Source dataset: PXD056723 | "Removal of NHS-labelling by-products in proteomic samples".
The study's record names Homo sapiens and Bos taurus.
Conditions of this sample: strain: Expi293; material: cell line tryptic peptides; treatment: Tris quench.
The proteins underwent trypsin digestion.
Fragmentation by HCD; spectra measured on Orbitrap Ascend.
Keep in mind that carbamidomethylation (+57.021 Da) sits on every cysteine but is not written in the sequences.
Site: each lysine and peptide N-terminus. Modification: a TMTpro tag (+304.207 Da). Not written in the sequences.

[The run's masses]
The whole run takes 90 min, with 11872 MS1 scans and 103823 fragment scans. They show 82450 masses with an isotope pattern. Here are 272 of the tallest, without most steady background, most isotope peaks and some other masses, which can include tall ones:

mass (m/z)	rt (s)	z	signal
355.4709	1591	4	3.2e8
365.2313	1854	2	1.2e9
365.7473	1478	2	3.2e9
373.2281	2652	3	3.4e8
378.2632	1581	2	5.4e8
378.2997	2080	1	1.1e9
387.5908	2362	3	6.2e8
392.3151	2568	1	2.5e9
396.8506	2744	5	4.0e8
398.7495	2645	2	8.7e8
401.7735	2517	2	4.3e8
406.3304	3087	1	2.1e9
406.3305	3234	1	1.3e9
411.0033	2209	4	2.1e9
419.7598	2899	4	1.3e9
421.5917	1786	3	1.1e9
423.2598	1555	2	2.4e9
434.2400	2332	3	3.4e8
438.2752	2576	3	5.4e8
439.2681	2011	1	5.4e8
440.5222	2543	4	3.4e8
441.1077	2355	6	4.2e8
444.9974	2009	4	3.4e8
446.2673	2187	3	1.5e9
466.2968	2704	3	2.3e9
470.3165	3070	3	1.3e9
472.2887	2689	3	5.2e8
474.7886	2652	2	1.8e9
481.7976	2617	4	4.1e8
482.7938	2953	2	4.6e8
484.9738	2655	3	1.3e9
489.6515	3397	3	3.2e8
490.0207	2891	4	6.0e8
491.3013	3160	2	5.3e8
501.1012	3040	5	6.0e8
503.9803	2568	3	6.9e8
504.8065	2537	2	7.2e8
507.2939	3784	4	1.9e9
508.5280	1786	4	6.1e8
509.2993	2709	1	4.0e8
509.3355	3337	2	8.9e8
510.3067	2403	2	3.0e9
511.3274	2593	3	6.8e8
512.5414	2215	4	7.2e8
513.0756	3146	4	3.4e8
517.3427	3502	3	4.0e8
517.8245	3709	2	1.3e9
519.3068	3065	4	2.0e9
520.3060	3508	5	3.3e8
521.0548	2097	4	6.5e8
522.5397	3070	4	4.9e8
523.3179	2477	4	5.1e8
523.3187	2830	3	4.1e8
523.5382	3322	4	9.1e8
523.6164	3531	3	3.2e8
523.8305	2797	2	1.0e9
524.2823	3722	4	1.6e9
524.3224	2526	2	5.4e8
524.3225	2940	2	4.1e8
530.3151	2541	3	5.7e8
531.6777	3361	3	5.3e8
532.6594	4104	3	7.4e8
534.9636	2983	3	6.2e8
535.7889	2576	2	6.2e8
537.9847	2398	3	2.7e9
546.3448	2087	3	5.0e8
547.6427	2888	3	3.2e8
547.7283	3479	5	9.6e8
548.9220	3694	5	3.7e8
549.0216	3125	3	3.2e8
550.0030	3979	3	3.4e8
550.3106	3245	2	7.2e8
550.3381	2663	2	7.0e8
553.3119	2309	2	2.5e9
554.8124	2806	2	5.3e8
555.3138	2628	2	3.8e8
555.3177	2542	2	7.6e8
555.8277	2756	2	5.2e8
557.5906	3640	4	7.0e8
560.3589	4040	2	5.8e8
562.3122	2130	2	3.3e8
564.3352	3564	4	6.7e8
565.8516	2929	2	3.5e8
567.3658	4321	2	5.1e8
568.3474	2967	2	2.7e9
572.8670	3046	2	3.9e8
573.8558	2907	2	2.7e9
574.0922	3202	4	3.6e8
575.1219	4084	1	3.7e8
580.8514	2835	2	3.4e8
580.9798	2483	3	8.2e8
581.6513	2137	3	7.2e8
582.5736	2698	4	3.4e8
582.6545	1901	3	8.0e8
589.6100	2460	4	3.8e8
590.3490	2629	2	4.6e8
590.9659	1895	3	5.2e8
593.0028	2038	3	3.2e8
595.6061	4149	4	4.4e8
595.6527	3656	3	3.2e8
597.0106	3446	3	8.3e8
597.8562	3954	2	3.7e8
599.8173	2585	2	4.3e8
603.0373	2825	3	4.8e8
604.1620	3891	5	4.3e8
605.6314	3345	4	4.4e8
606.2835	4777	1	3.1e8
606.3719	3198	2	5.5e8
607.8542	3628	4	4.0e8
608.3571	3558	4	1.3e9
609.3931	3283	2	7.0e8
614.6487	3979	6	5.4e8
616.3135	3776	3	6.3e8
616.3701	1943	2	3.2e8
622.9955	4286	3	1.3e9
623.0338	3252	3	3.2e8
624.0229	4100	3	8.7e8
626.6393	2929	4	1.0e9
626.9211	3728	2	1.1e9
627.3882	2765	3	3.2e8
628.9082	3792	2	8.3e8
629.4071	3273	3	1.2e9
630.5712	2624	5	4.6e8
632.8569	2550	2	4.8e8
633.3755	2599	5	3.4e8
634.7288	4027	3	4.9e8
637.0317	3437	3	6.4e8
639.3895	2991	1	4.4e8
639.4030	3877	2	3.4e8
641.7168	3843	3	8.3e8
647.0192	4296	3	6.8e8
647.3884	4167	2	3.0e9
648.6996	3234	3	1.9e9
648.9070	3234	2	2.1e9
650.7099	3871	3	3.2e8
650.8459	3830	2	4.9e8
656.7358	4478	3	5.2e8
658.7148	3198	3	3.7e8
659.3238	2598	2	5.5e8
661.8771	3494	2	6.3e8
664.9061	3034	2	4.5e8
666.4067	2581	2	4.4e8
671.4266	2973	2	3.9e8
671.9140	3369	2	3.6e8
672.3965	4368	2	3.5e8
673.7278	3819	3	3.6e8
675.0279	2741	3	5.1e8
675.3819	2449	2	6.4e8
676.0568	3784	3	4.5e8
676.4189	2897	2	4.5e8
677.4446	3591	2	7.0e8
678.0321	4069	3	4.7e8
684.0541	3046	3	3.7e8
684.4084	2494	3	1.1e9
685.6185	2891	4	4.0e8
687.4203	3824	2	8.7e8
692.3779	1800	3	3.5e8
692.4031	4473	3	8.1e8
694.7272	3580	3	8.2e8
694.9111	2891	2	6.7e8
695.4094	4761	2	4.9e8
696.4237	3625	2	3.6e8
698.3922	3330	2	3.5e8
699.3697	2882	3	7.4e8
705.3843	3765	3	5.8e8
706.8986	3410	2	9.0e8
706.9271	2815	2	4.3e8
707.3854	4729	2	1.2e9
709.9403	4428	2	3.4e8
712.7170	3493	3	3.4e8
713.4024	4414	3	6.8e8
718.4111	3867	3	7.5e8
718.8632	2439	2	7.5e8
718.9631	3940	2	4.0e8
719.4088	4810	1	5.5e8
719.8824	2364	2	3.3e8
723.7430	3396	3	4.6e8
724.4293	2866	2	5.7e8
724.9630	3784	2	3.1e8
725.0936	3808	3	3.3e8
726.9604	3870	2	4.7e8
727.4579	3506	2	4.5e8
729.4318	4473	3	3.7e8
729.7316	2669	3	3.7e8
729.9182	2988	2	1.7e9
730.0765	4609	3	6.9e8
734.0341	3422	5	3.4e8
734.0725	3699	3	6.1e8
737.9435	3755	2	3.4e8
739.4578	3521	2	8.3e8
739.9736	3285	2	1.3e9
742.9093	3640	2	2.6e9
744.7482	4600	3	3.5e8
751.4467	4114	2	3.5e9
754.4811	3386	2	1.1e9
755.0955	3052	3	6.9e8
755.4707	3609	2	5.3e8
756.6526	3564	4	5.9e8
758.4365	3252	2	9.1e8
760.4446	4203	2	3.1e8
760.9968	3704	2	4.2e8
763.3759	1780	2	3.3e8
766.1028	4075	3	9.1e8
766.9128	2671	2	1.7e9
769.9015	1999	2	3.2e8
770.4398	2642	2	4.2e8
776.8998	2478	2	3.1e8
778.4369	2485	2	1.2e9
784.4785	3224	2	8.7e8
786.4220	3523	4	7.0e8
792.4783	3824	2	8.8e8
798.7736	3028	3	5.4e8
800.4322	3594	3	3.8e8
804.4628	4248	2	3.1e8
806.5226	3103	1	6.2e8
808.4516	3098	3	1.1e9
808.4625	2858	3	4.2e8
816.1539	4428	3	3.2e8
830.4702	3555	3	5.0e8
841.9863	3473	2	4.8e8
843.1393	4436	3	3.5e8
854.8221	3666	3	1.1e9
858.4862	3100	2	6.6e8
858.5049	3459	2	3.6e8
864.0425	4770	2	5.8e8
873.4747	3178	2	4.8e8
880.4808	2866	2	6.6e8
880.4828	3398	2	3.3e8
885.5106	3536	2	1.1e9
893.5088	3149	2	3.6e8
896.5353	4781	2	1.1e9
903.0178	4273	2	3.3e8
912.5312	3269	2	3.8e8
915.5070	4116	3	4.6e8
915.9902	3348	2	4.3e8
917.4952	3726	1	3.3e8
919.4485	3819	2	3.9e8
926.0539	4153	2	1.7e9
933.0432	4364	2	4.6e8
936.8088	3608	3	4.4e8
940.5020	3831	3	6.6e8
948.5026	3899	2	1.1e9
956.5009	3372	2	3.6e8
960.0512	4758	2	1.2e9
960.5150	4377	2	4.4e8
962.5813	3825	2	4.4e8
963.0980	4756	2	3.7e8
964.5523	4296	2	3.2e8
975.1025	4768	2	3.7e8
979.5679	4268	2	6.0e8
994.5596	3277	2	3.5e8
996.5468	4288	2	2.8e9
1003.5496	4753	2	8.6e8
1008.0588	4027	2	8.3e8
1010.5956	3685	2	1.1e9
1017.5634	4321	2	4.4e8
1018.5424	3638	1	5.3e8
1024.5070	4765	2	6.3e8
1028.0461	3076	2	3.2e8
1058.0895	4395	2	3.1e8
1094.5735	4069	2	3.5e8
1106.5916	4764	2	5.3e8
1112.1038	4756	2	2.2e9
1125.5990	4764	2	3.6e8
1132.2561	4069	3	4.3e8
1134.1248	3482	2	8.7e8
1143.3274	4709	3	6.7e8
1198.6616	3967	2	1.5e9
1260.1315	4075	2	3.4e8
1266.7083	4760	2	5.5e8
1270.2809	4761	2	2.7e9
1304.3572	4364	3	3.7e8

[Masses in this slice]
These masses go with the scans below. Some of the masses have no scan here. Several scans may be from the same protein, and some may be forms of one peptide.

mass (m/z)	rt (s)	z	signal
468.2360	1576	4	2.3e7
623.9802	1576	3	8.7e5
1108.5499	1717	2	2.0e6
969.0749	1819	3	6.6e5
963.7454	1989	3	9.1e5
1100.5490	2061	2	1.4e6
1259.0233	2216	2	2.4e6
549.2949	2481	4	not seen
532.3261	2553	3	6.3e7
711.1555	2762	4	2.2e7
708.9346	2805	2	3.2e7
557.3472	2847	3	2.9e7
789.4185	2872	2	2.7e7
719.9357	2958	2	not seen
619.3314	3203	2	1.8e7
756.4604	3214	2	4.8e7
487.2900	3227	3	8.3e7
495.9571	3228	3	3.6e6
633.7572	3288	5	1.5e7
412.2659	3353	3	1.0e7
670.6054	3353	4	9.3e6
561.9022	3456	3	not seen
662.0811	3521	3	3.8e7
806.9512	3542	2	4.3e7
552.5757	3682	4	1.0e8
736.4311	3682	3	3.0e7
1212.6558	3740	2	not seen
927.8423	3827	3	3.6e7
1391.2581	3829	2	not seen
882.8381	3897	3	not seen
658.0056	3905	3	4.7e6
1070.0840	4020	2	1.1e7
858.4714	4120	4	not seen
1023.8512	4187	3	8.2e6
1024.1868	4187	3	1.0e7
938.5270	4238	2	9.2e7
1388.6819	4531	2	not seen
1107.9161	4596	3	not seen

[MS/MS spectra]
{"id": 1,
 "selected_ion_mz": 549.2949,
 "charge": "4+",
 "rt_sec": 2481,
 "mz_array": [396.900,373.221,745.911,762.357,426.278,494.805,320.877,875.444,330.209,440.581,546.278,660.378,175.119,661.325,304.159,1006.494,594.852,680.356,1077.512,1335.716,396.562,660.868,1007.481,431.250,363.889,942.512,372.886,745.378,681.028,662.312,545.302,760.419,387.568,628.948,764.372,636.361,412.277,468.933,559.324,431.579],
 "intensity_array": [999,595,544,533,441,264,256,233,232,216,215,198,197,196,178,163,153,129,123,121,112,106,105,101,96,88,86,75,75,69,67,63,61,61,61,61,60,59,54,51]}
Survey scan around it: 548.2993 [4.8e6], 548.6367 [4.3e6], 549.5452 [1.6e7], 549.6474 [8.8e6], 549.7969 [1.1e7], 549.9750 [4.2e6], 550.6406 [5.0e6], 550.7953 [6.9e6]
Sequences that fit:
1. NKHEAMITDLEER, secure, 99%
Source protein: Myosin-9 (MYH9, P35579)
Ions assigned:
175.119: y1
304.159: y2
330.209: b3(3+)
373.221: b4(3+)
396.900: b5(3+)
426.278: b2(2+)
440.581: b6(3+)
494.805: b3(2+)
546.278: y4
559.324: b4(2+)
594.852: b5(2+)
660.378: b6(2+)
661.325: y5
762.357: y6
875.444: y7
1006.494: y8
1077.512: y9

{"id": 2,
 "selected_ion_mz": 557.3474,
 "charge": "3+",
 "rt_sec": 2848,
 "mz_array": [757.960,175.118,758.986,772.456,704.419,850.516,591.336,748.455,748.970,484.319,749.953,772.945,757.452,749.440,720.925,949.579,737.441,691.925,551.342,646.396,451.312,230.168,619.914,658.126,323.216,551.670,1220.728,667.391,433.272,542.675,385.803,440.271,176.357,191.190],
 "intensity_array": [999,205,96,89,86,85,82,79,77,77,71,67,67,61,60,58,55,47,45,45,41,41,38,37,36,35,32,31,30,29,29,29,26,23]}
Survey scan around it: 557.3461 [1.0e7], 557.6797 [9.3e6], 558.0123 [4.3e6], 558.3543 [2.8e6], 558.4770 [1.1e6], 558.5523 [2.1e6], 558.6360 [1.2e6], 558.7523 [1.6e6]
Sequences that fit:
1. QTGIVLNRPVLR, probable, 90%
Source protein: Splicing factor 3B subunit 2 (SF3B2, Q13435)
Ions assigned:
175.118: y1
433.272: b1
484.319: y4
551.342: precursor-18(3+)
551.670: precursor-17(3+)
591.336: b3
691.925: b10(2+)
704.419: b4
737.441: y6-17
748.455: b11(2+)
850.516: y7-17
949.579: y8-17
1220.728: y11-17

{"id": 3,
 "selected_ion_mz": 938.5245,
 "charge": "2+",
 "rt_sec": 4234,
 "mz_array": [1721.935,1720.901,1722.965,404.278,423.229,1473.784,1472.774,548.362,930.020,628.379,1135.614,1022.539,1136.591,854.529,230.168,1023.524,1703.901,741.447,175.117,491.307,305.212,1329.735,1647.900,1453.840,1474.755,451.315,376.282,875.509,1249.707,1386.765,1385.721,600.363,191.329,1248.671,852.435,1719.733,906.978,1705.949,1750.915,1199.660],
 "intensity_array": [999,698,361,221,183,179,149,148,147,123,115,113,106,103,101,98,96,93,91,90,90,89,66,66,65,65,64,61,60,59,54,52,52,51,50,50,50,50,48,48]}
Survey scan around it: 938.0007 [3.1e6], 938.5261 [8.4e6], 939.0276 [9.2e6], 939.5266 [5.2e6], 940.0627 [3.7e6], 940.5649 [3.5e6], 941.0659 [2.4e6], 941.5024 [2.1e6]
Sequences that fit:
1. VSHLLGINVTDFTR, secure, 99%
Source protein: Myosin-9 (MYH9, P35579)
Ions assigned:
175.117: y1
305.212: intact tag
376.282: a1
404.278: b1
423.229: y3
491.307: b2
600.363: a3
628.379: b3
741.447: b4
852.435: y7
854.529: b5
930.020: precursor-17(2+)
1022.539: y9
1135.614: y10
1248.671: y11
1385.721: y12
1453.840: b11
1472.774: y13
1473.784: y13 isotope

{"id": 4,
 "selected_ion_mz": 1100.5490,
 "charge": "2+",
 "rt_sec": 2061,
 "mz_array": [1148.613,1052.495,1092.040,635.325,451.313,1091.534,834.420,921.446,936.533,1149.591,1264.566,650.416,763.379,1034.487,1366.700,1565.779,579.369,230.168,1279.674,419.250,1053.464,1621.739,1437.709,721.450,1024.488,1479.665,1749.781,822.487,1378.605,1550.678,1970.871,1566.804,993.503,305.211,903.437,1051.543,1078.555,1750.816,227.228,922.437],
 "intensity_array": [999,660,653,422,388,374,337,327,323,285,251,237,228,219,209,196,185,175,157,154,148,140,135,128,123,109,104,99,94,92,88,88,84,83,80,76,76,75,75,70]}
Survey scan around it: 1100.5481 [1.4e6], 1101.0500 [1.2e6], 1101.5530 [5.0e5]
Sequences that fit:
1. NTDQASMPDNTAAQK, secure, 99%
Source protein: Myosin-9 (MYH9, P35579) (or a close relative)
Ions assigned:
305.211: intact tag
419.250: b1
451.313: y1
579.369: y2
635.325: b3
650.416: y3
721.450: y4
763.379: b4
822.487: y5
834.420: b5
903.437: b6-18
921.446: b6
936.533: y6
1024.488: a7
1034.487: b7-18
1051.543: y7
1052.495: b7
1091.534: precursor-18(2+)
1092.040: precursor-17(2+)
1148.613: y8
1264.566: b9
1279.674: y9
1366.700: y10
1378.605: b10
1437.709: y11
1479.665: b11
1550.678: b12
1565.779: y12
1621.739: b13
1749.781: b14

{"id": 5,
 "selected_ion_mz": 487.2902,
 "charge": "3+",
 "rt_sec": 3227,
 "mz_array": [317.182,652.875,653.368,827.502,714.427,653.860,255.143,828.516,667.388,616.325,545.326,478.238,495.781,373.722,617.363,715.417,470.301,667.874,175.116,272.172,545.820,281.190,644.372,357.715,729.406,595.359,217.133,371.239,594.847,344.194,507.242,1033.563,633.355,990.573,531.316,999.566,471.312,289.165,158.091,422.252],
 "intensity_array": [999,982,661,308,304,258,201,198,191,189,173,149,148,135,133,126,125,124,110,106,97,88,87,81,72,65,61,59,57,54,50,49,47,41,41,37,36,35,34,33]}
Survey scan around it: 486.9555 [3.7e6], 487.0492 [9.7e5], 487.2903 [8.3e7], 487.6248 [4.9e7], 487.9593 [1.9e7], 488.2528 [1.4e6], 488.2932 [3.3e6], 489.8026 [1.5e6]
Sequences that fit:
1. RGDLPFVVPR, secure, 99%
Source protein: Myosin-9 (MYH9, P35579)
Ions assigned:
158.091: y1-17
175.116: y1
255.143: y2-17
272.172: y2
317.182: b3(2+)
344.194: int PFV
357.715: y6(2+)
371.239: y3
373.722: b4(2+)
422.252: b5(2+)
470.301: y4
495.781: b6(2+)
545.326: b7(2+)
594.847: b8(2+)
616.325: b3-17
617.363: y5
633.355: b3
714.427: y6
729.406: b4-17
827.502: y7
990.573: b6
999.566: y9

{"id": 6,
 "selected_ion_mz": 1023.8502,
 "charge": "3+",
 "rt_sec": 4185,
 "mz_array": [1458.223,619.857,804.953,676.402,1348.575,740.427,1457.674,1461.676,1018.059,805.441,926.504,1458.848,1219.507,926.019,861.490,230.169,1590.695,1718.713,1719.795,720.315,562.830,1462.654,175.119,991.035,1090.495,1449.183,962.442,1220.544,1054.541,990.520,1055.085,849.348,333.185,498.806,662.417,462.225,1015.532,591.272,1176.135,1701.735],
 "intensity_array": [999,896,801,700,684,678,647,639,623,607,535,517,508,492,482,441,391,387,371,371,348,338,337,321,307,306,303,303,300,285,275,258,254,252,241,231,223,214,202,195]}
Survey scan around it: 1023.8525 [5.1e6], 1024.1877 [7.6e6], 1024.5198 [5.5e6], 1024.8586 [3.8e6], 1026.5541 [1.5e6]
Sequences that fit:
1. KMQQNIQELEEQLEEEESAR, secure, 99%
Source protein: Myosin-9 (MYH9, P35579)
Ions assigned:
175.119: y1
333.185: y3
462.225: y4
498.806: b3(2+)
562.830: b4(2+)
591.272: y5
619.857: b5(2+)
676.402: b6(2+)
720.315: y6
740.427: b7(2+)
804.953: b8(2+)
849.348: y7
861.490: b9(2+)
926.019: b10(2+)
962.442: y8
990.520: b11(2+)
1054.541: b12(2+)
1090.495: y9
1348.575: y11
1461.676: y12
1590.695: y13
1701.735: y14-17

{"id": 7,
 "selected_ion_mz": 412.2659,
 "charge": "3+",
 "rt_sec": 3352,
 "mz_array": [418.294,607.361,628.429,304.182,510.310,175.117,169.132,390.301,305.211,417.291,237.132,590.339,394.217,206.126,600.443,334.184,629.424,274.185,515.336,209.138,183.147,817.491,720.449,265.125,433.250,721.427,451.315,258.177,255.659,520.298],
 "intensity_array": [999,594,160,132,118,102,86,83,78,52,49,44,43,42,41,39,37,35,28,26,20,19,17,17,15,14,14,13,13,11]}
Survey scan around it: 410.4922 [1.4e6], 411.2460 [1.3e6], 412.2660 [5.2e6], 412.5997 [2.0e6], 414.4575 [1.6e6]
Sequences that fit:
1. LPLPVHVR, secure, 99%
Source protein: TLC domain-containing protein 1 (TLCD1, Q96CP7)
Ions assigned:
175.117: y1
206.126: y3(2+)
209.138: int VH-28
237.132: int VH
255.659: y4(2+)
274.185: y2
304.182: y5(2+)
305.211: intact tag
334.184: int PVH
390.301: a1
394.217: y3-17
418.294: b1
433.250: int PVHV
510.310: y4
590.339: y5-17
607.361: y5
628.429: b3
720.449: y6
817.491: y7

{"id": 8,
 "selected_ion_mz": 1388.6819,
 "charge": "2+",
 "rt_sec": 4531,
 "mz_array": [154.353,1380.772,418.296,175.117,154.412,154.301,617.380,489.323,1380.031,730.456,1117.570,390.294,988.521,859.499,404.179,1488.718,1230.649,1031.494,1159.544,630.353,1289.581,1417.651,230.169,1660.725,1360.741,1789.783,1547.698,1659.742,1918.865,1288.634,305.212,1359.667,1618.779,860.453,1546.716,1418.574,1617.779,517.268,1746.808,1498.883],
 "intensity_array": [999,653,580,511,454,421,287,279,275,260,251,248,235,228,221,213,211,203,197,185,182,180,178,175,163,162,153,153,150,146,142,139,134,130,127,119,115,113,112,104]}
Sequences that fit:
1. IAQLEEELEEEQGNTELINDR, probable, 90%
Source protein: Myosin-9 (MYH9, P35579)
Ions assigned:
175.117: y1
305.212: intact tag
390.294: a1
418.296: b1
517.268: y4
617.380: b3
630.353: y5
859.499: b5
860.453: y7
1031.494: y9
1159.544: y10
1288.634: y11
1417.651: y12
1546.716: y13
1617.779: b11
1618.779: b11 isotope
1659.742: y14

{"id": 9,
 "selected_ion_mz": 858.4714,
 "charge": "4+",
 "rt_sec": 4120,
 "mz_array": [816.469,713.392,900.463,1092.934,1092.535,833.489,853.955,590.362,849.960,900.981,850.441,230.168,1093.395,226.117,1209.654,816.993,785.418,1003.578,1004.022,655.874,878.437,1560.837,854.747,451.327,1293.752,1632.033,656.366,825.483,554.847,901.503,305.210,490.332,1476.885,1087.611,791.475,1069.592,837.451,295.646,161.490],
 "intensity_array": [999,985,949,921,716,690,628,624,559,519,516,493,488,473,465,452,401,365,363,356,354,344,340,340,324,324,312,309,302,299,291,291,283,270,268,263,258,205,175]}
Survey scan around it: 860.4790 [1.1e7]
Sequences that fit:
1. KIEEAMDGSETPQLFTVLPEKR, probable, 90%
Source protein: Splicing factor 3B subunit 2 (SF3B2, Q13435)
Ions assigned:
490.332: b3(2+)
554.847: b4(2+)
590.362: b5(2+)
655.874: b6(2+)
713.392: b7(2+)
785.418: b9(2+)
849.960: b10(2+)
900.463: b11(2+)
1003.578: y15(2+)
1004.022: b13-18(2+)
1293.752: b6-17

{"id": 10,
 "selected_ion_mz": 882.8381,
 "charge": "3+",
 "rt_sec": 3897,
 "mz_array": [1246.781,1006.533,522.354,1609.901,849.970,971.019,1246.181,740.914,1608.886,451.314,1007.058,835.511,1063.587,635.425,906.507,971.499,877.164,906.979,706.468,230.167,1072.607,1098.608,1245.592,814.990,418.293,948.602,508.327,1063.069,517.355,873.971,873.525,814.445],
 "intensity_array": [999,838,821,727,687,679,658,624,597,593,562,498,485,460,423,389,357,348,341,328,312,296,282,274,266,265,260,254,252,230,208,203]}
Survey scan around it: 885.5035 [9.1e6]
Sequences that fit:
1. AQTKEQADFAIEALAK, favoured, 65%
2. AQTKEQADFALEALAK, outside chance, 30%
Source protein: Myosin-9 (MYH9, P35579) (or a close relative)
Ions assigned under the best match:
451.314: y1
522.354: y2
706.468: y4
740.914: b8(2+)
814.445: b9(2+)
835.511: y5
849.970: b10(2+)
877.164: precursor-17(3+)
906.507: b11(2+)
948.602: y6
971.019: b12(2+)
1006.533: b13(2+)
1063.069: b14(2+)
1063.587: y14-17(2+)
1098.608: b15(2+)
1609.901: y12

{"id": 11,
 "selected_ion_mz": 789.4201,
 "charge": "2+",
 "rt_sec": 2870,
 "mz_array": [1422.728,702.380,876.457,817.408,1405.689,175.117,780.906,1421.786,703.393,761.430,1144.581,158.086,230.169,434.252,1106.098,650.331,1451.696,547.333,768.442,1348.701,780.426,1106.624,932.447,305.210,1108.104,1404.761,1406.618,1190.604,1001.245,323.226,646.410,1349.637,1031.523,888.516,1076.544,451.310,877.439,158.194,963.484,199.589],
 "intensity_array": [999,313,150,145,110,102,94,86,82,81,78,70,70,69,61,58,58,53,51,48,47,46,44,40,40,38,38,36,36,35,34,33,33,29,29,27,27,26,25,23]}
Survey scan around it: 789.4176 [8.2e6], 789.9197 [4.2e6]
Sequences that fit:
1. ELVDDSINNVR, secure, 99%
Source protein: Protein-L-isoaspartate(D-aspartate) O-methyltransferase (PCMT1, P15246, Bos taurus)
Ions assigned:
175.117: y1
305.210: intact tag
434.252: b1
547.333: b2
646.410: b3
702.380: y6
761.430: b4
780.426: precursor-18(2+)
780.906: precursor-17(2+)
817.408: y7
876.457: b5
932.447: y8
963.484: b6
1144.581: y10
1190.604: b8

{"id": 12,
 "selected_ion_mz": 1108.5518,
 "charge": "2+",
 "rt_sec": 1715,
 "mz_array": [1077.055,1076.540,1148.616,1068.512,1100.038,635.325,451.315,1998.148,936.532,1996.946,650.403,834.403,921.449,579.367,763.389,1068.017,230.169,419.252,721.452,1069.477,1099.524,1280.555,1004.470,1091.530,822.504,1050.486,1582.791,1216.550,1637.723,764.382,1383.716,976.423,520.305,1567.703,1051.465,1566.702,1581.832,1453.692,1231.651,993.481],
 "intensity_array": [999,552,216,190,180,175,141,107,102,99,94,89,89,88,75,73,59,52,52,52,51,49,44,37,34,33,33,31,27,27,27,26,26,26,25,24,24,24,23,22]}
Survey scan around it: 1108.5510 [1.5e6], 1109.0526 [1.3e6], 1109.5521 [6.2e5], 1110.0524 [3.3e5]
Relative to scan 4, the neutral mass is about 16.01 Da heavier. The peaks in common include that scan's b6, y1, y2, y3, y4, y5, y6 and y8. Moved by the same mass: scan 4's b7 to 1068.512, b9 to 1280.555, b12 to 1566.702, b13 to 1637.723, y11 to 1453.692.
Sequences that fit:
1. NTDQASM[Oxidation]PDNTAAQK, secure, 99%
Source protein: Myosin-9 (MYH9, P35579) (or a close relative)
Ions assigned:
419.252: b1
451.315: y1
520.305: b2
579.367: y2
635.325: b3
650.403: y3
721.452: y4
763.389: b4
822.504: y5
834.403: b5
921.449: b6
936.532: y6
1050.486: b7-18
1051.465: b7-17
1068.512: b7
1099.524: precursor-18(2+)
1100.038: precursor-17(2+)
1148.616: y8
1231.651: y9-64
1280.555: b9
1453.692: y11
1566.702: b12
1567.703: b12 isotope
1637.723: b13

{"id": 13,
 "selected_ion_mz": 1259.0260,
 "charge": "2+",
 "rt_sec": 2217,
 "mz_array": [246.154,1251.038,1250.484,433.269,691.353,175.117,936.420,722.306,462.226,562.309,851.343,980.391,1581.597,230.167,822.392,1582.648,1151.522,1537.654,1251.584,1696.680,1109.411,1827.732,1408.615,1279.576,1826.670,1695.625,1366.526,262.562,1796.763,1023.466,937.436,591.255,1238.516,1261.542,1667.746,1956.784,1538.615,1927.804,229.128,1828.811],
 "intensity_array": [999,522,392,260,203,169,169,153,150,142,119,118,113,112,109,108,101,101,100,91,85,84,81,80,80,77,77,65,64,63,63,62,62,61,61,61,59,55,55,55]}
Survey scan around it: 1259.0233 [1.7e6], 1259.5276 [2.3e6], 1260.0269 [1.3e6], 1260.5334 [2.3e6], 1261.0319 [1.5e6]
Sequences that fit:
1. QEEMNSQQEEEEMETDAR, secure, 99%
Source protein: Splicing factor 3B subunit 2 (SF3B2, Q13435)
Ions assigned:
175.117: y1
229.128: y2-17
246.154: y2
433.269: b1
462.226: y4
562.309: b2
691.353: b3
722.306: y6
822.392: b4
851.343: y7
936.420: b5
980.391: y8
1023.466: b6
1151.522: b7
1251.584: a8
1279.576: b8
1366.526: y11
1408.615: b9
1537.654: b10
1581.597: y13

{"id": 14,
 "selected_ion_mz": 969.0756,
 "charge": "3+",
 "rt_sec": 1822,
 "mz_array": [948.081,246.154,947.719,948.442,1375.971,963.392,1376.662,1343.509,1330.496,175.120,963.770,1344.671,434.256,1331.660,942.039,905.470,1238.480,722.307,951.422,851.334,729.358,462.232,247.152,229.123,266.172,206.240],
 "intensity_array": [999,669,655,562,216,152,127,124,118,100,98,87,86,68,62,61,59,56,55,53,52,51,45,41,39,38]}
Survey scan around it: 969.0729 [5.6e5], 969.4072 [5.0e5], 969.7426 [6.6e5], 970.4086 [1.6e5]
Compared with scan 13, the neutral mass is about 388.17 Da heavier. Shared peaks include scan 13's y1, y2, y4 and y6.
Sequences that fit:
1. ESRQEEM[Oxidation]NSQQEEEEMETDAR, probable, 90%
Source protein: Splicing factor 3B subunit 2 (SF3B2, Q13435)
Ions assigned:
175.120: y1
246.154: y2
434.256: b1
462.232: y4
722.307: y6
963.392: precursor-17(3+)
1238.480: y10

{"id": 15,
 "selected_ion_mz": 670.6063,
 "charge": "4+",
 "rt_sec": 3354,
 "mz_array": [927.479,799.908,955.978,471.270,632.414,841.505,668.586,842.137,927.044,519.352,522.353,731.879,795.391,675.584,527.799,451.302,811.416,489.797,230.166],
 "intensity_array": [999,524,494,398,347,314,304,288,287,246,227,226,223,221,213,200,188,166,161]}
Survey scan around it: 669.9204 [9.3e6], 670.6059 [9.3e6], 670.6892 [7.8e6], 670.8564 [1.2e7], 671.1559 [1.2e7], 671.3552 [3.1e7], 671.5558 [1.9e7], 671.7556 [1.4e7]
Sequences that fit:
1. LTIHGDLYYEGKEFETR, probable, 90%
Source protein: Splicing factor 3B subunit 2 (SF3B2, Q13435)
Ions assigned:
471.270: b6(2+)
519.352: b2
731.879: y9(2+)
927.479: y12(2+)
955.978: y13(2+)

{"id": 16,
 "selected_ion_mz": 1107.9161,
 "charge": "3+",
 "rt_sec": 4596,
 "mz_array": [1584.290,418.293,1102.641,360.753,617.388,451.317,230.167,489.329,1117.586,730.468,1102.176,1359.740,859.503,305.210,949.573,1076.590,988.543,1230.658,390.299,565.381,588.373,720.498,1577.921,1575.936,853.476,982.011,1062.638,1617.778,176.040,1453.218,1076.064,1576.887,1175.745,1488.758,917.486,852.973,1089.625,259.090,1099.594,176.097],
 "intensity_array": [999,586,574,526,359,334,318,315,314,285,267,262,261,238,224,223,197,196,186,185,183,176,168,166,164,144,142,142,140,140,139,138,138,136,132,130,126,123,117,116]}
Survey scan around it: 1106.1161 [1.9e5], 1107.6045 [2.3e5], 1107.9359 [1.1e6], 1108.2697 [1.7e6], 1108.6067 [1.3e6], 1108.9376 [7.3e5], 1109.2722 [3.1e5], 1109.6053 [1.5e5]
Against scan 8, this peptide measures about 545.38 Da heavier. The peaks in common include that scan's b1, b3, b5 and b11. Shifted by that mass: scan 8's y1 to 720.498 (y3 here), y4 to 1062.638 (y6 here), y5 to 1175.745 (y7 here), y9 to 1576.887 (y11 here).
Sequences that fit:
1. IAQLEEELEEEQGNTELINDRLK, secure, 99%
Source protein: Myosin-9 (MYH9, P35579)
Ions assigned:
259.090: int EE
305.210: intact tag
360.753: y3(2+)
390.299: a1
418.293: b1
451.317: y1
489.329: b2
588.373: y7(2+)
617.388: b3
720.498: y3
730.468: b4
852.973: y12(2+)
853.476: y12(2+) isotope
859.503: b5
917.486: y13(2+)
949.573: y5
982.011: y14(2+)
988.543: b6
1062.638: y6
1099.594: b7-18
1117.586: b7
1175.745: y7
1230.658: b8
1359.740: b9
1488.758: b10
1576.887: y11
1617.778: b11

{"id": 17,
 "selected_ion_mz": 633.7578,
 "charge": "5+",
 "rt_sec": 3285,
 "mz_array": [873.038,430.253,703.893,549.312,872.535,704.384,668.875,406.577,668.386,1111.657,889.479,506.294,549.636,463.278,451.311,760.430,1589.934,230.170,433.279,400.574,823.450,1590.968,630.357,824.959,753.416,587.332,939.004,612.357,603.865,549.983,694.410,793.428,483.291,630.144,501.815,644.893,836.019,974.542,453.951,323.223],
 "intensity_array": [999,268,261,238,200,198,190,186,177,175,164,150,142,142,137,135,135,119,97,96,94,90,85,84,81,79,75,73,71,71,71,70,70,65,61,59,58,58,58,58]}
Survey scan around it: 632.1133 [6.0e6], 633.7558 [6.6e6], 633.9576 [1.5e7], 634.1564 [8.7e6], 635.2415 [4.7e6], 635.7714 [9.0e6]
Sequences that fit:
1. QKHSQAVEELAEQLEQTKR, secure, 99%
Source protein: Myosin-9 (MYH9, P35579)
Ions assigned:
406.577: b5(3+)
430.253: b6(3+)
433.279: b1
463.278: b7(3+)
483.291: y5(2+)
501.815: b3(2+)
506.294: b8(3+)
549.312: b9(3+)
603.865: y7(2+)
630.357: precursor-17(5+)
644.893: b6(2+)
668.386: y8(2+)
694.410: b7(2+)
703.893: y9(2+)
760.430: y10(2+)
823.450: b9(2+)
824.959: y11(2+)
889.479: y12(2+)
939.004: y13(2+)
974.542: y14(2+)

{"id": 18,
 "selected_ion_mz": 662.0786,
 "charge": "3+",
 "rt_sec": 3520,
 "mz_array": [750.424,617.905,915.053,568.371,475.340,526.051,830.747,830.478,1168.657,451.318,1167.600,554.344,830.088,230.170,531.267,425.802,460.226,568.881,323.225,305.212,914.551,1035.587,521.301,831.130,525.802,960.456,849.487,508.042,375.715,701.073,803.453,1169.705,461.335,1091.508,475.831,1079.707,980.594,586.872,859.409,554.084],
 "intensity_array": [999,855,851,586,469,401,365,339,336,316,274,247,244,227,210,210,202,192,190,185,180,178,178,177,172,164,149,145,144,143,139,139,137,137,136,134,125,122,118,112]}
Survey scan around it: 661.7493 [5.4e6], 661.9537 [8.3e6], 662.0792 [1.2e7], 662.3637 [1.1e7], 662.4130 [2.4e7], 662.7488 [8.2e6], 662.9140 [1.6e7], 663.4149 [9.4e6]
Sequences that fit:
1. KLVWVPSDK, secure, 99%
Source protein: Myosin-9 (MYH9, P35579)
Ions assigned:
305.212: intact tag
375.715: y4(2+)
425.802: b2(2+)
451.318: y1
475.340: b3(2+)
568.371: b4(2+)
617.905: b5(2+)
750.424: y4
849.487: y5
1035.587: y6

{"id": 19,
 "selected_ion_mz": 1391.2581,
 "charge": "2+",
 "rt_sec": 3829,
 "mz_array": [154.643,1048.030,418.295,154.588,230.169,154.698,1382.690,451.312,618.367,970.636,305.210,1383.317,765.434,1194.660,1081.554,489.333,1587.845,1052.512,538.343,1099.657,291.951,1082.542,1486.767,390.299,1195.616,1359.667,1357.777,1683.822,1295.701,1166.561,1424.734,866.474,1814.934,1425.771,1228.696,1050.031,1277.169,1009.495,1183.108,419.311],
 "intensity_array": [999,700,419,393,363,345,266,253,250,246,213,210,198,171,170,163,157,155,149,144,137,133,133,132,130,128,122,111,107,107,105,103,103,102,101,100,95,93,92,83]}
Sequences that fit:
1. IAEFTTNLTEEEEKSK, secure, 99%
Source protein: Myosin-9 (MYH9, P35579)
Ions assigned:
305.210: intact tag
390.299: a1
418.295: b1
451.312: y1
489.333: b2
538.343: y2
618.367: b3
765.434: b4
866.474: b5
970.636: y3
1194.660: b8
1295.701: b9
1424.734: b10
1587.845: y8

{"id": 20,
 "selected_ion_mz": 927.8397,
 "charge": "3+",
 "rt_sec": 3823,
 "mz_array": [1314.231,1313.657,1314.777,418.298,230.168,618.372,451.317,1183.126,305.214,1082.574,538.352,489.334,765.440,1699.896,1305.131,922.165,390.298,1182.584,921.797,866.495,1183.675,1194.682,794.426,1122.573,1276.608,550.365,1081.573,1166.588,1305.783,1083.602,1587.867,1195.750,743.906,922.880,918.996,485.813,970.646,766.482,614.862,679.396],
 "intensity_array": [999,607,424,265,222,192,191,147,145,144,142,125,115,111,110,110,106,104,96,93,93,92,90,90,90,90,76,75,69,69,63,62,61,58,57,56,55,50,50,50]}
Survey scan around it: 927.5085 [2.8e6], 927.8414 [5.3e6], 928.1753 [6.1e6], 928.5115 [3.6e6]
The same neutral mass as scan 19, at another charge and at about the same time. Shared peaks include scan 19's b3, b4, b5, b8, y1, y2, y3 and y8.
Sequences that fit:
1. IAEFTTNLTEEEEKSK, secure, 99%
Source protein: Myosin-9 (MYH9, P35579)
Ions assigned:
305.214: intact tag
390.298: a1
418.298: b1
451.317: y1
489.334: b2
538.352: y2
614.862: y5(2+)
618.372: b3
679.396: y6(2+)
743.906: y7(2+)
765.440: b4
794.426: y8(2+)
866.495: b5
922.165: precursor-17(3+)
970.646: y3
1081.573: b7
1082.574: y13(2+)
1122.573: b14(2+)
1194.682: b8
1587.867: y8

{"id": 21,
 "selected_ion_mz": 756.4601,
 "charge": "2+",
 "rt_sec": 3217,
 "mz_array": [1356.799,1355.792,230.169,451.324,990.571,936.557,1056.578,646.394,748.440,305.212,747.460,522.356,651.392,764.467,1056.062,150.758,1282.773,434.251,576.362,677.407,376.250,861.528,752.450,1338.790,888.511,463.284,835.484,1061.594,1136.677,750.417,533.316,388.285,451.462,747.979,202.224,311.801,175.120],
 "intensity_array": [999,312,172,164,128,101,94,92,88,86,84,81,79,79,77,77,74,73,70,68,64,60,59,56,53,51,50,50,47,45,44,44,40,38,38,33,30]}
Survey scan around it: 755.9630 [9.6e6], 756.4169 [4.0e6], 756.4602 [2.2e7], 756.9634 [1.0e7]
Sequences that fit:
1. ASITALEAK, secure, 99%
Source protein: Myosin-9 (MYH9, P35579)
Ions assigned:
305.212: intact tag
376.250: b1
451.324: y1
463.284: b2
522.356: y2
576.362: b3
651.392: y3
677.407: b4
747.460: precursor-18(2+)
748.440: b5
764.467: y4
861.528: b6
936.557: y6
990.571: b7
1061.594: b8
1136.677: y8

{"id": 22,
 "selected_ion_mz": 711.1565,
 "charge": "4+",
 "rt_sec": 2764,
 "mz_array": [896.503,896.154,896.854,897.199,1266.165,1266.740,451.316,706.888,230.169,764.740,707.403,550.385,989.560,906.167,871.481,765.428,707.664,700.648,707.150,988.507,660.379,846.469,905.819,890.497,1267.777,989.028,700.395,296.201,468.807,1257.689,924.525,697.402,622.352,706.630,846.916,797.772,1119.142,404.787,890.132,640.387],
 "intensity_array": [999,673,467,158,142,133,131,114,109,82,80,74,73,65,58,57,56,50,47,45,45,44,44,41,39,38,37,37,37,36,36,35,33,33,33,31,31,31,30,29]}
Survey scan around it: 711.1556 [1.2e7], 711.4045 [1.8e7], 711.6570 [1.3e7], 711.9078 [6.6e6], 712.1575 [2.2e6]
Sequences that fit:
1. AKQTLENERGELANEVK, probable, 90%
Source protein: Myosin-9 (MYH9, P35579)
Ions assigned:
451.316: y1
468.807: b3(2+)
550.385: y2
622.352: b11(3+)
640.387: b6(2+)
660.379: y9(2+)
697.402: b7(2+)
706.888: precursor-17(4+)
764.740: b15(3+)
797.772: b16(3+)
989.560: b12(2+)

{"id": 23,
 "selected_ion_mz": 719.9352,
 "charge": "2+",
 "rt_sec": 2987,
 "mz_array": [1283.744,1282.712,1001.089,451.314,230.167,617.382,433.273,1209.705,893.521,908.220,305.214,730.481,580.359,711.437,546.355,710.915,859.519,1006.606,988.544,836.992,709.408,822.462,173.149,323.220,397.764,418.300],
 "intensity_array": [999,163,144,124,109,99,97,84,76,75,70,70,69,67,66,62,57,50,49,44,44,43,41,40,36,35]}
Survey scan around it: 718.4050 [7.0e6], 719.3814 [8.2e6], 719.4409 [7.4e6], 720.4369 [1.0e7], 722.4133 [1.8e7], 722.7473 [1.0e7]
Sequences that fit:
1. GALALEEK, secure, 99%
Source protein: Myosin-9 (MYH9, P35579)
Ions assigned:
305.214: intact tag
433.273: b2
451.314: y1
546.355: b3
580.359: y2
709.408: y3
711.437: precursor-17(2+)
730.481: b5
859.519: b6
893.521: y5
1006.606: y6

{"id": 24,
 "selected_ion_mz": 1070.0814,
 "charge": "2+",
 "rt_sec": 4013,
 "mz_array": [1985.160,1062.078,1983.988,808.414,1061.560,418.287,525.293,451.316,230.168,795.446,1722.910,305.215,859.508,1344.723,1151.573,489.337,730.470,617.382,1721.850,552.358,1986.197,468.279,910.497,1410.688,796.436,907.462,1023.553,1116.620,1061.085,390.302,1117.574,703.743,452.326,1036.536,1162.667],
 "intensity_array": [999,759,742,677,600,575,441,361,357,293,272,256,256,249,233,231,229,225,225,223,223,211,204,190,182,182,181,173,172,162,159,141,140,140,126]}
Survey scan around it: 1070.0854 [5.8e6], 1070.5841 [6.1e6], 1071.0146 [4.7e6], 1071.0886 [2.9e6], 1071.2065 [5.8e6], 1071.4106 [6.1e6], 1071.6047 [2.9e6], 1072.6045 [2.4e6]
Sequences that fit:
1. IAQLEEQLDNETK, secure, 99%
Source protein: Myosin-9 (MYH9, P35579)
Ions assigned:
390.302: a1
418.287: b1
451.316: y1
489.337: b2
552.358: y2
617.382: b3
730.470: b4
795.446: y4
859.508: b5
910.497: y5
1023.553: y6
1061.085: precursor-18(2+)
1061.560: precursor-17(2+)
1116.620: b7
1344.723: b9
1721.850: y12

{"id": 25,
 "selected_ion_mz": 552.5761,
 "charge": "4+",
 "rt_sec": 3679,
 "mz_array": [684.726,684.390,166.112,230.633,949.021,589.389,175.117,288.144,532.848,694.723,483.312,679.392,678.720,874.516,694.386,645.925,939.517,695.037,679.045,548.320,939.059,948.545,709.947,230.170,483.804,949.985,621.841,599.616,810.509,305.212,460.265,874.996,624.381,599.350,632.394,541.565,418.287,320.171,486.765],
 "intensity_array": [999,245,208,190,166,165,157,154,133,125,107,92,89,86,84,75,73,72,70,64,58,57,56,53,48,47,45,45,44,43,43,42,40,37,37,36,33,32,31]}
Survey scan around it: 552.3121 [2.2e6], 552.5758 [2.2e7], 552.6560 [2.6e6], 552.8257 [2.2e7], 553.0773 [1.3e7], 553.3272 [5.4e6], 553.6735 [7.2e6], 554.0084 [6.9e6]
Sequences that fit:
1. LKDVLLQVDDERR, secure, 99%
Source protein: Myosin-9 (MYH9, P35579)
Ions assigned:
166.112: y2(2+)
175.117: y1
230.633: y3(2+)
288.144: y4(2+)
305.212: intact tag
418.287: b1
460.265: y3
483.312: b3(2+)
532.848: b4(2+)
548.320: precursor-17(4+)
589.389: b5(2+)
621.841: y10(2+)
645.925: b6(2+)
709.947: b7(2+)
874.516: b10(2+)

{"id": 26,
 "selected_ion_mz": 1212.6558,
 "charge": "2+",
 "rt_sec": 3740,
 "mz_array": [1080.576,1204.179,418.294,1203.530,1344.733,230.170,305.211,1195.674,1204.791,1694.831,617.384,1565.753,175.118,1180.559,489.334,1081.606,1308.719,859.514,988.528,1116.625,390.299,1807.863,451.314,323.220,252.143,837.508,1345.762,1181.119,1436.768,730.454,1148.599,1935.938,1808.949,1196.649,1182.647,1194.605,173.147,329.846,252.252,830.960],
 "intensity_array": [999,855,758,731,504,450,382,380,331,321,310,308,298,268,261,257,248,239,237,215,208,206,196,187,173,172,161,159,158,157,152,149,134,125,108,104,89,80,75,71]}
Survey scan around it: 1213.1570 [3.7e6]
Against scan 24, the neutral mass is about 285.15 Da heavier. The peaks in common include that scan's b1, b2, b3, b5, b7 and b9. Moved by the same mass: that scan's y2 to 837.508 (y4 here), y4 to 1080.576 (y6 here), y6 to 1308.719 (y8 here).
Sequences that fit:
1. IAQLEEQLDNETKER, secure, 99%
Source protein: Myosin-9 (MYH9, P35579)
Ions assigned:
175.118: y1
305.211: intact tag
390.299: a1
418.294: b1
489.334: b2
617.384: b3
837.508: y4
859.514: b5
1080.576: y6
1116.625: b7
1308.719: y8
1344.733: b9
1436.768: y9
1694.831: y11

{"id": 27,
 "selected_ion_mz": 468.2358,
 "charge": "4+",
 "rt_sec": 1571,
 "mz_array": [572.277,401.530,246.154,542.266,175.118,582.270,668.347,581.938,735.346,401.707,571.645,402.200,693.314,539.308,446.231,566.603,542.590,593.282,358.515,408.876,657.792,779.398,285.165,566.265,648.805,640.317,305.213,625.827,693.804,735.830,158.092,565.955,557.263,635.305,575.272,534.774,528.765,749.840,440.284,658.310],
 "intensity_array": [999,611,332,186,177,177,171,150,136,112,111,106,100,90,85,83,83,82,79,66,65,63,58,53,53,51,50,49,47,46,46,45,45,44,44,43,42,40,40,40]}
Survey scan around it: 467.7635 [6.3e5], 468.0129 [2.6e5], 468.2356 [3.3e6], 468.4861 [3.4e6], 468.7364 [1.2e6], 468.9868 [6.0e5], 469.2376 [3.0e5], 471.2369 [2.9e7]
Sequences that fit:
1. YAEERDRAEAEAR, secure, 99%
Source protein: Myosin-9 (MYH9, P35579) (or a close relative)
Ions assigned:
158.092: y1-17
175.118: y1
246.154: y2
305.213: intact tag
358.515: y9(3+)
401.530: y10(3+)
401.707: y7(2+)
408.876: b7(3+)
440.284: a1
446.231: y4
528.765: y9-17(2+)
534.774: b6(2+)
539.308: b2
542.266: b11(3+)
557.263: y5-18
575.272: y5
593.282: y10-17(2+)
657.792: y11-17(2+)
668.347: b3
693.314: y12-17(2+)
779.398: b4-18

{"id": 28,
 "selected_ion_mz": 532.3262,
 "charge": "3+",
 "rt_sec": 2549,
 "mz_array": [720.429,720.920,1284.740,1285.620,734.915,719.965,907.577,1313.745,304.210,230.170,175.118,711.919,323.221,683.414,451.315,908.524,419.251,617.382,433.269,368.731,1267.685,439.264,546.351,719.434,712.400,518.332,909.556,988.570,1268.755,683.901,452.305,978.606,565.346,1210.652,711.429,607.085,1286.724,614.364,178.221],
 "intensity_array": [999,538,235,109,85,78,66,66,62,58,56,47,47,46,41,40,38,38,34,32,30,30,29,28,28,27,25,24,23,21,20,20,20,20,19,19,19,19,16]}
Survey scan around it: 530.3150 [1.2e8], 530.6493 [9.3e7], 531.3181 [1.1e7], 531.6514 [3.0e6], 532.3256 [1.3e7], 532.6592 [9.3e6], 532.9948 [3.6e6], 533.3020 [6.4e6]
Sequences that fit:
1. GALALEEKR, probable, 90%
Source protein: Myosin-9 (MYH9, P35579)
Ions assigned:
175.118: y1
304.210: y2(2+)
368.731: y3(2+)
433.269: b2
546.351: b3
617.382: b4
719.434: y3-17
978.606: y5
988.570: b7

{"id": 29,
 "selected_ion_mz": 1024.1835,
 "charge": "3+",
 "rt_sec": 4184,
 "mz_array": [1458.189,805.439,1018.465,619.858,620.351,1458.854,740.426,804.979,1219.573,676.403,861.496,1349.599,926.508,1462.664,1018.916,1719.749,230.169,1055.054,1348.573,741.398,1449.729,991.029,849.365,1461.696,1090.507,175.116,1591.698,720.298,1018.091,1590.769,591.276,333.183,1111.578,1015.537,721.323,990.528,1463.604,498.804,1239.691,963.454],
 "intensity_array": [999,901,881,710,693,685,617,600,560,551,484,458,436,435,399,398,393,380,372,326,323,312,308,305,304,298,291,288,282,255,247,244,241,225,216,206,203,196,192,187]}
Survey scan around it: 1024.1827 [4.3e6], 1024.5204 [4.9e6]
Sequences that fit: unknown

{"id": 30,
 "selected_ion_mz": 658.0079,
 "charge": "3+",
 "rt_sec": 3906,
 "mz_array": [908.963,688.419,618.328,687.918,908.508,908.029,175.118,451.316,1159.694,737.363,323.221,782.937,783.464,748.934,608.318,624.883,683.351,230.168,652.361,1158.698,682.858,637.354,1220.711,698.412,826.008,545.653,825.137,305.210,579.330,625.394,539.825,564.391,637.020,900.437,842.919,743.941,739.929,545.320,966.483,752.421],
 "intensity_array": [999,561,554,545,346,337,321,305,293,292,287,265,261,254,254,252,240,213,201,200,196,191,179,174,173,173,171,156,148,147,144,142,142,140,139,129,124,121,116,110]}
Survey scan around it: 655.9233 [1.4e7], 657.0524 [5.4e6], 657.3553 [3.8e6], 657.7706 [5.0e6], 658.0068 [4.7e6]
Sequences that fit:
1. TSDELRDTMSLMIR, probable, 90%
Source protein: General transcription factor 3C polypeptide 5 (GTF3C5, Q9Y5Q8)
Ions assigned:
175.118: y1
608.318: b3
618.328: y10(2+)
682.858: y11(2+)
737.363: b4
842.919: b12(2+)
966.483: y8

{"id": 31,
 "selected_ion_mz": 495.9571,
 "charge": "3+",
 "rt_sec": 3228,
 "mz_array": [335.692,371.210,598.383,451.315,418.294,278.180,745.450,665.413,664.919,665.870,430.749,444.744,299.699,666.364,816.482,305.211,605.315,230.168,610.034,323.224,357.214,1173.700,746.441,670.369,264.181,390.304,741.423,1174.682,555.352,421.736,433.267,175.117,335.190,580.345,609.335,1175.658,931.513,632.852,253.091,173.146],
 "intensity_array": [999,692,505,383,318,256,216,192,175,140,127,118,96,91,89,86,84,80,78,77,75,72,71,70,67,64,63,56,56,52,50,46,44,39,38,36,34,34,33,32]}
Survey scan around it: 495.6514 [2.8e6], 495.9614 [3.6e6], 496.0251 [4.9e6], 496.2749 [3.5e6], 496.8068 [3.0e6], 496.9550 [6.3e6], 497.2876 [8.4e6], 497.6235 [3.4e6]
Sequences that fit:
1. LHDAFFK, secure, 99%
Source protein: Splicing factor 3B subunit 2 (SF3B2, Q13435)
Ions assigned:
253.091: int HD
278.180: b2(2+)
299.699: y2(2+)
305.211: intact tag
335.692: b3(2+)
371.210: b4(2+)
390.304: a1
418.294: b1
444.744: b5(2+)
451.315: y1
555.352: b2
598.383: y2
741.423: b4
745.450: y3
816.482: y4
931.513: y5

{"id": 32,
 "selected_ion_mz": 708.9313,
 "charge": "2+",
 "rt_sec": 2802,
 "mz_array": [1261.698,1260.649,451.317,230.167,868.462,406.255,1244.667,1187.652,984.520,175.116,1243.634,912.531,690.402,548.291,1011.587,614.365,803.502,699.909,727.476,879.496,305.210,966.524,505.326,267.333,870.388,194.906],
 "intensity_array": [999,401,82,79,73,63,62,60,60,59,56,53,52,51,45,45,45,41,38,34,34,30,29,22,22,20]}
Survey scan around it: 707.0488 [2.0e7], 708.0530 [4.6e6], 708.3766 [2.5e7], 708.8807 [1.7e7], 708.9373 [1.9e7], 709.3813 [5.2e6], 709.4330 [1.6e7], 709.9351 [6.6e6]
Sequences that fit:
1. TVGQLYK, uncertain, 60%
Source protein: Myosin-9 (MYH9, P35579) (or a close relative), if the peptide is right
Ions assigned:
305.210: intact tag
406.255: b1
451.317: y1
505.326: b2
690.402: b4
727.476: y3
803.502: b5
912.531: y5
1011.587: y6

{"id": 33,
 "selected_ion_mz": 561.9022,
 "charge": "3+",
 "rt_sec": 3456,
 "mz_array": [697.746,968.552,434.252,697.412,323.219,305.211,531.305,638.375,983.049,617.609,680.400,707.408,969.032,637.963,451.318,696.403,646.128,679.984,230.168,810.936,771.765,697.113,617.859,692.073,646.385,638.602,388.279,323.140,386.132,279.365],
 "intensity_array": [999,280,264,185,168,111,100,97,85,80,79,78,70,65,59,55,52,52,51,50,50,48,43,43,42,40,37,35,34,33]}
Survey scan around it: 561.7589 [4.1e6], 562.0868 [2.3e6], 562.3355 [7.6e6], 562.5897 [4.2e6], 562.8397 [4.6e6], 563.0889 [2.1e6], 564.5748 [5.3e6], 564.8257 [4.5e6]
Sequences that fit: unknown

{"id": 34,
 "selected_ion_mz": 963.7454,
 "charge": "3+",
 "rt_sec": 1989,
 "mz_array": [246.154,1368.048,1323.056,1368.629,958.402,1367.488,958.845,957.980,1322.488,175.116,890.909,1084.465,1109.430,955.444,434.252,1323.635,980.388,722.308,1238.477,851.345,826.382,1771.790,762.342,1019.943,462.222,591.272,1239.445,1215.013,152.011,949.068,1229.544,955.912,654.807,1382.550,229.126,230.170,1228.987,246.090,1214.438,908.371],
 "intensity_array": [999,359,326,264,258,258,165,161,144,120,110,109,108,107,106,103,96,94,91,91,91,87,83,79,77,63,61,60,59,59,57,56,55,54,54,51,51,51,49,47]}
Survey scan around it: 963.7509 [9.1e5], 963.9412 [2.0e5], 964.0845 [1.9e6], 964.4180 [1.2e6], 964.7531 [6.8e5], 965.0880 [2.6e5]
Compared with scan 14, this peptide measures about 15.99 Da lighter. Shared peaks include that scan's b1, y1, y2, y4, y6 and y10.
Sequences that fit:
1. ESRQEEMNSQQEEEEMETDAR, secure, 99%
Source protein: Splicing factor 3B subunit 2 (SF3B2, Q13435)
Ions assigned:
175.116: y1
229.126: y2-17
246.090: int MN
246.154: y2
434.252: b1
462.222: y4
591.272: y5
654.807: b8(2+)
722.308: y6
762.342: b10(2+)
826.382: b11(2+)
851.345: y7
890.909: b12(2+)
980.388: y8
1019.943: b14(2+)
1084.465: b15(2+)
1109.430: y9
1238.477: y10

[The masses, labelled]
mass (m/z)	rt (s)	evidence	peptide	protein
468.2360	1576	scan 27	YAEERDRAEAEAR	MYH9 (or a close relative)
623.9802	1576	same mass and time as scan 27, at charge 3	YAEERDRAEAEAR	MYH9 (or a close relative)
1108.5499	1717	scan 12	NTDQASM[Oxidation]PDNTAAQK	MYH9 (or a close relative)
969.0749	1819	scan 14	ESRQEEM[Oxidation]NSQQEEEEMETDAR	SF3B2
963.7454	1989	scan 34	ESRQEEMNSQQEEEEMETDAR	SF3B2
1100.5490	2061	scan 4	NTDQASMPDNTAAQK	MYH9 (or a close relative)
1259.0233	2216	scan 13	QEEMNSQQEEEEMETDAR	SF3B2
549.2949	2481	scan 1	NKHEAMITDLEER	MYH9
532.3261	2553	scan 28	GALALEEKR	MYH9
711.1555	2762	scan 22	AKQTLENERGELANEVK	MYH9
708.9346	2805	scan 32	TVGQLYK (uncertain)	MYH9 (or a close relative), if the peptide is right
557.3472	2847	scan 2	QTGIVLNRPVLR	SF3B2
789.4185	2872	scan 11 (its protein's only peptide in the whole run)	ELVDDSINNVR	PCMT1 (rests on one peptide)
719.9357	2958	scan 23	GALALEEK	MYH9
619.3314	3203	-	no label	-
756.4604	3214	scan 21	ASITALEAK	MYH9
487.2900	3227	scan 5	RGDLPFVVPR	MYH9
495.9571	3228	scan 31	LHDAFFK	SF3B2
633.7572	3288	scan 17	QKHSQAVEELAEQLEQTKR	MYH9
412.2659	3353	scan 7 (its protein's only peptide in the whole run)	LPLPVHVR	TLCD1 (rests on one peptide)
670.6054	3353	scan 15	LTIHGDLYYEGKEFETR	SF3B2
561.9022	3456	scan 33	no label	-
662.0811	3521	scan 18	KLVWVPSDK	MYH9
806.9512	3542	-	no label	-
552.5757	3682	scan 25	LKDVLLQVDDERR	MYH9
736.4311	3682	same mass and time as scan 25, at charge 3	LKDVLLQVDDERR	MYH9
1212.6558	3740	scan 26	IAQLEEQLDNETKER	MYH9
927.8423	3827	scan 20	IAEFTTNLTEEEEKSK	MYH9
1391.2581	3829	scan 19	IAEFTTNLTEEEEKSK	MYH9
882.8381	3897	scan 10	AQTKEQADFAIEALAK (I or L uncertain)	MYH9 (or a close relative)
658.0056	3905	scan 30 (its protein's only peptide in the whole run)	TSDELRDTMSLMIR	GTF3C5 (rests on one peptide)
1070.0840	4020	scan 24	IAQLEEQLDNETK	MYH9
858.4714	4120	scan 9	KIEEAMDGSETPQLFTVLPEKR	SF3B2
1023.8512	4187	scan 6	KMQQNIQELEEQLEEEESAR	MYH9
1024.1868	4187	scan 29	no label	-
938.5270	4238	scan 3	VSHLLGINVTDFTR	MYH9
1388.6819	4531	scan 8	IAQLEEELEEEQGNTELINDR	MYH9
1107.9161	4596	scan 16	IAQLEEELEEEQGNTELINDRLK	MYH9

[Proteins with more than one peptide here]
- Scans 1, 3, 4, 5, 6, 8, 10, 12, 16, 17, 18, 19, 20, 21, 22, 23, 24, 25, 26, 27 and 28: 19 peptides of Myosin-9 (MYH9, P35579). These scans cover residues 30-38, 359-387, 404-419, 940-959, 1001-1016, 1023-1035, 1192-1210, 1218-1234, 1460-1472, 1717-1725, 1731-1753, 1807-1830, 1844-1856 and 1923-1932 of its 1960 residues. 3 of the peptides could also come from a close relative. Scan 32 may belong here too.
- Scans 2, 9, 13, 14, 15, 31 and 34: 6 peptides of Splicing factor 3B subunit 2 (SF3B2, Q13435). These scans cover residues 60-71, 281-301, 571-577, 584-600 and 770-791 of its 895 residues.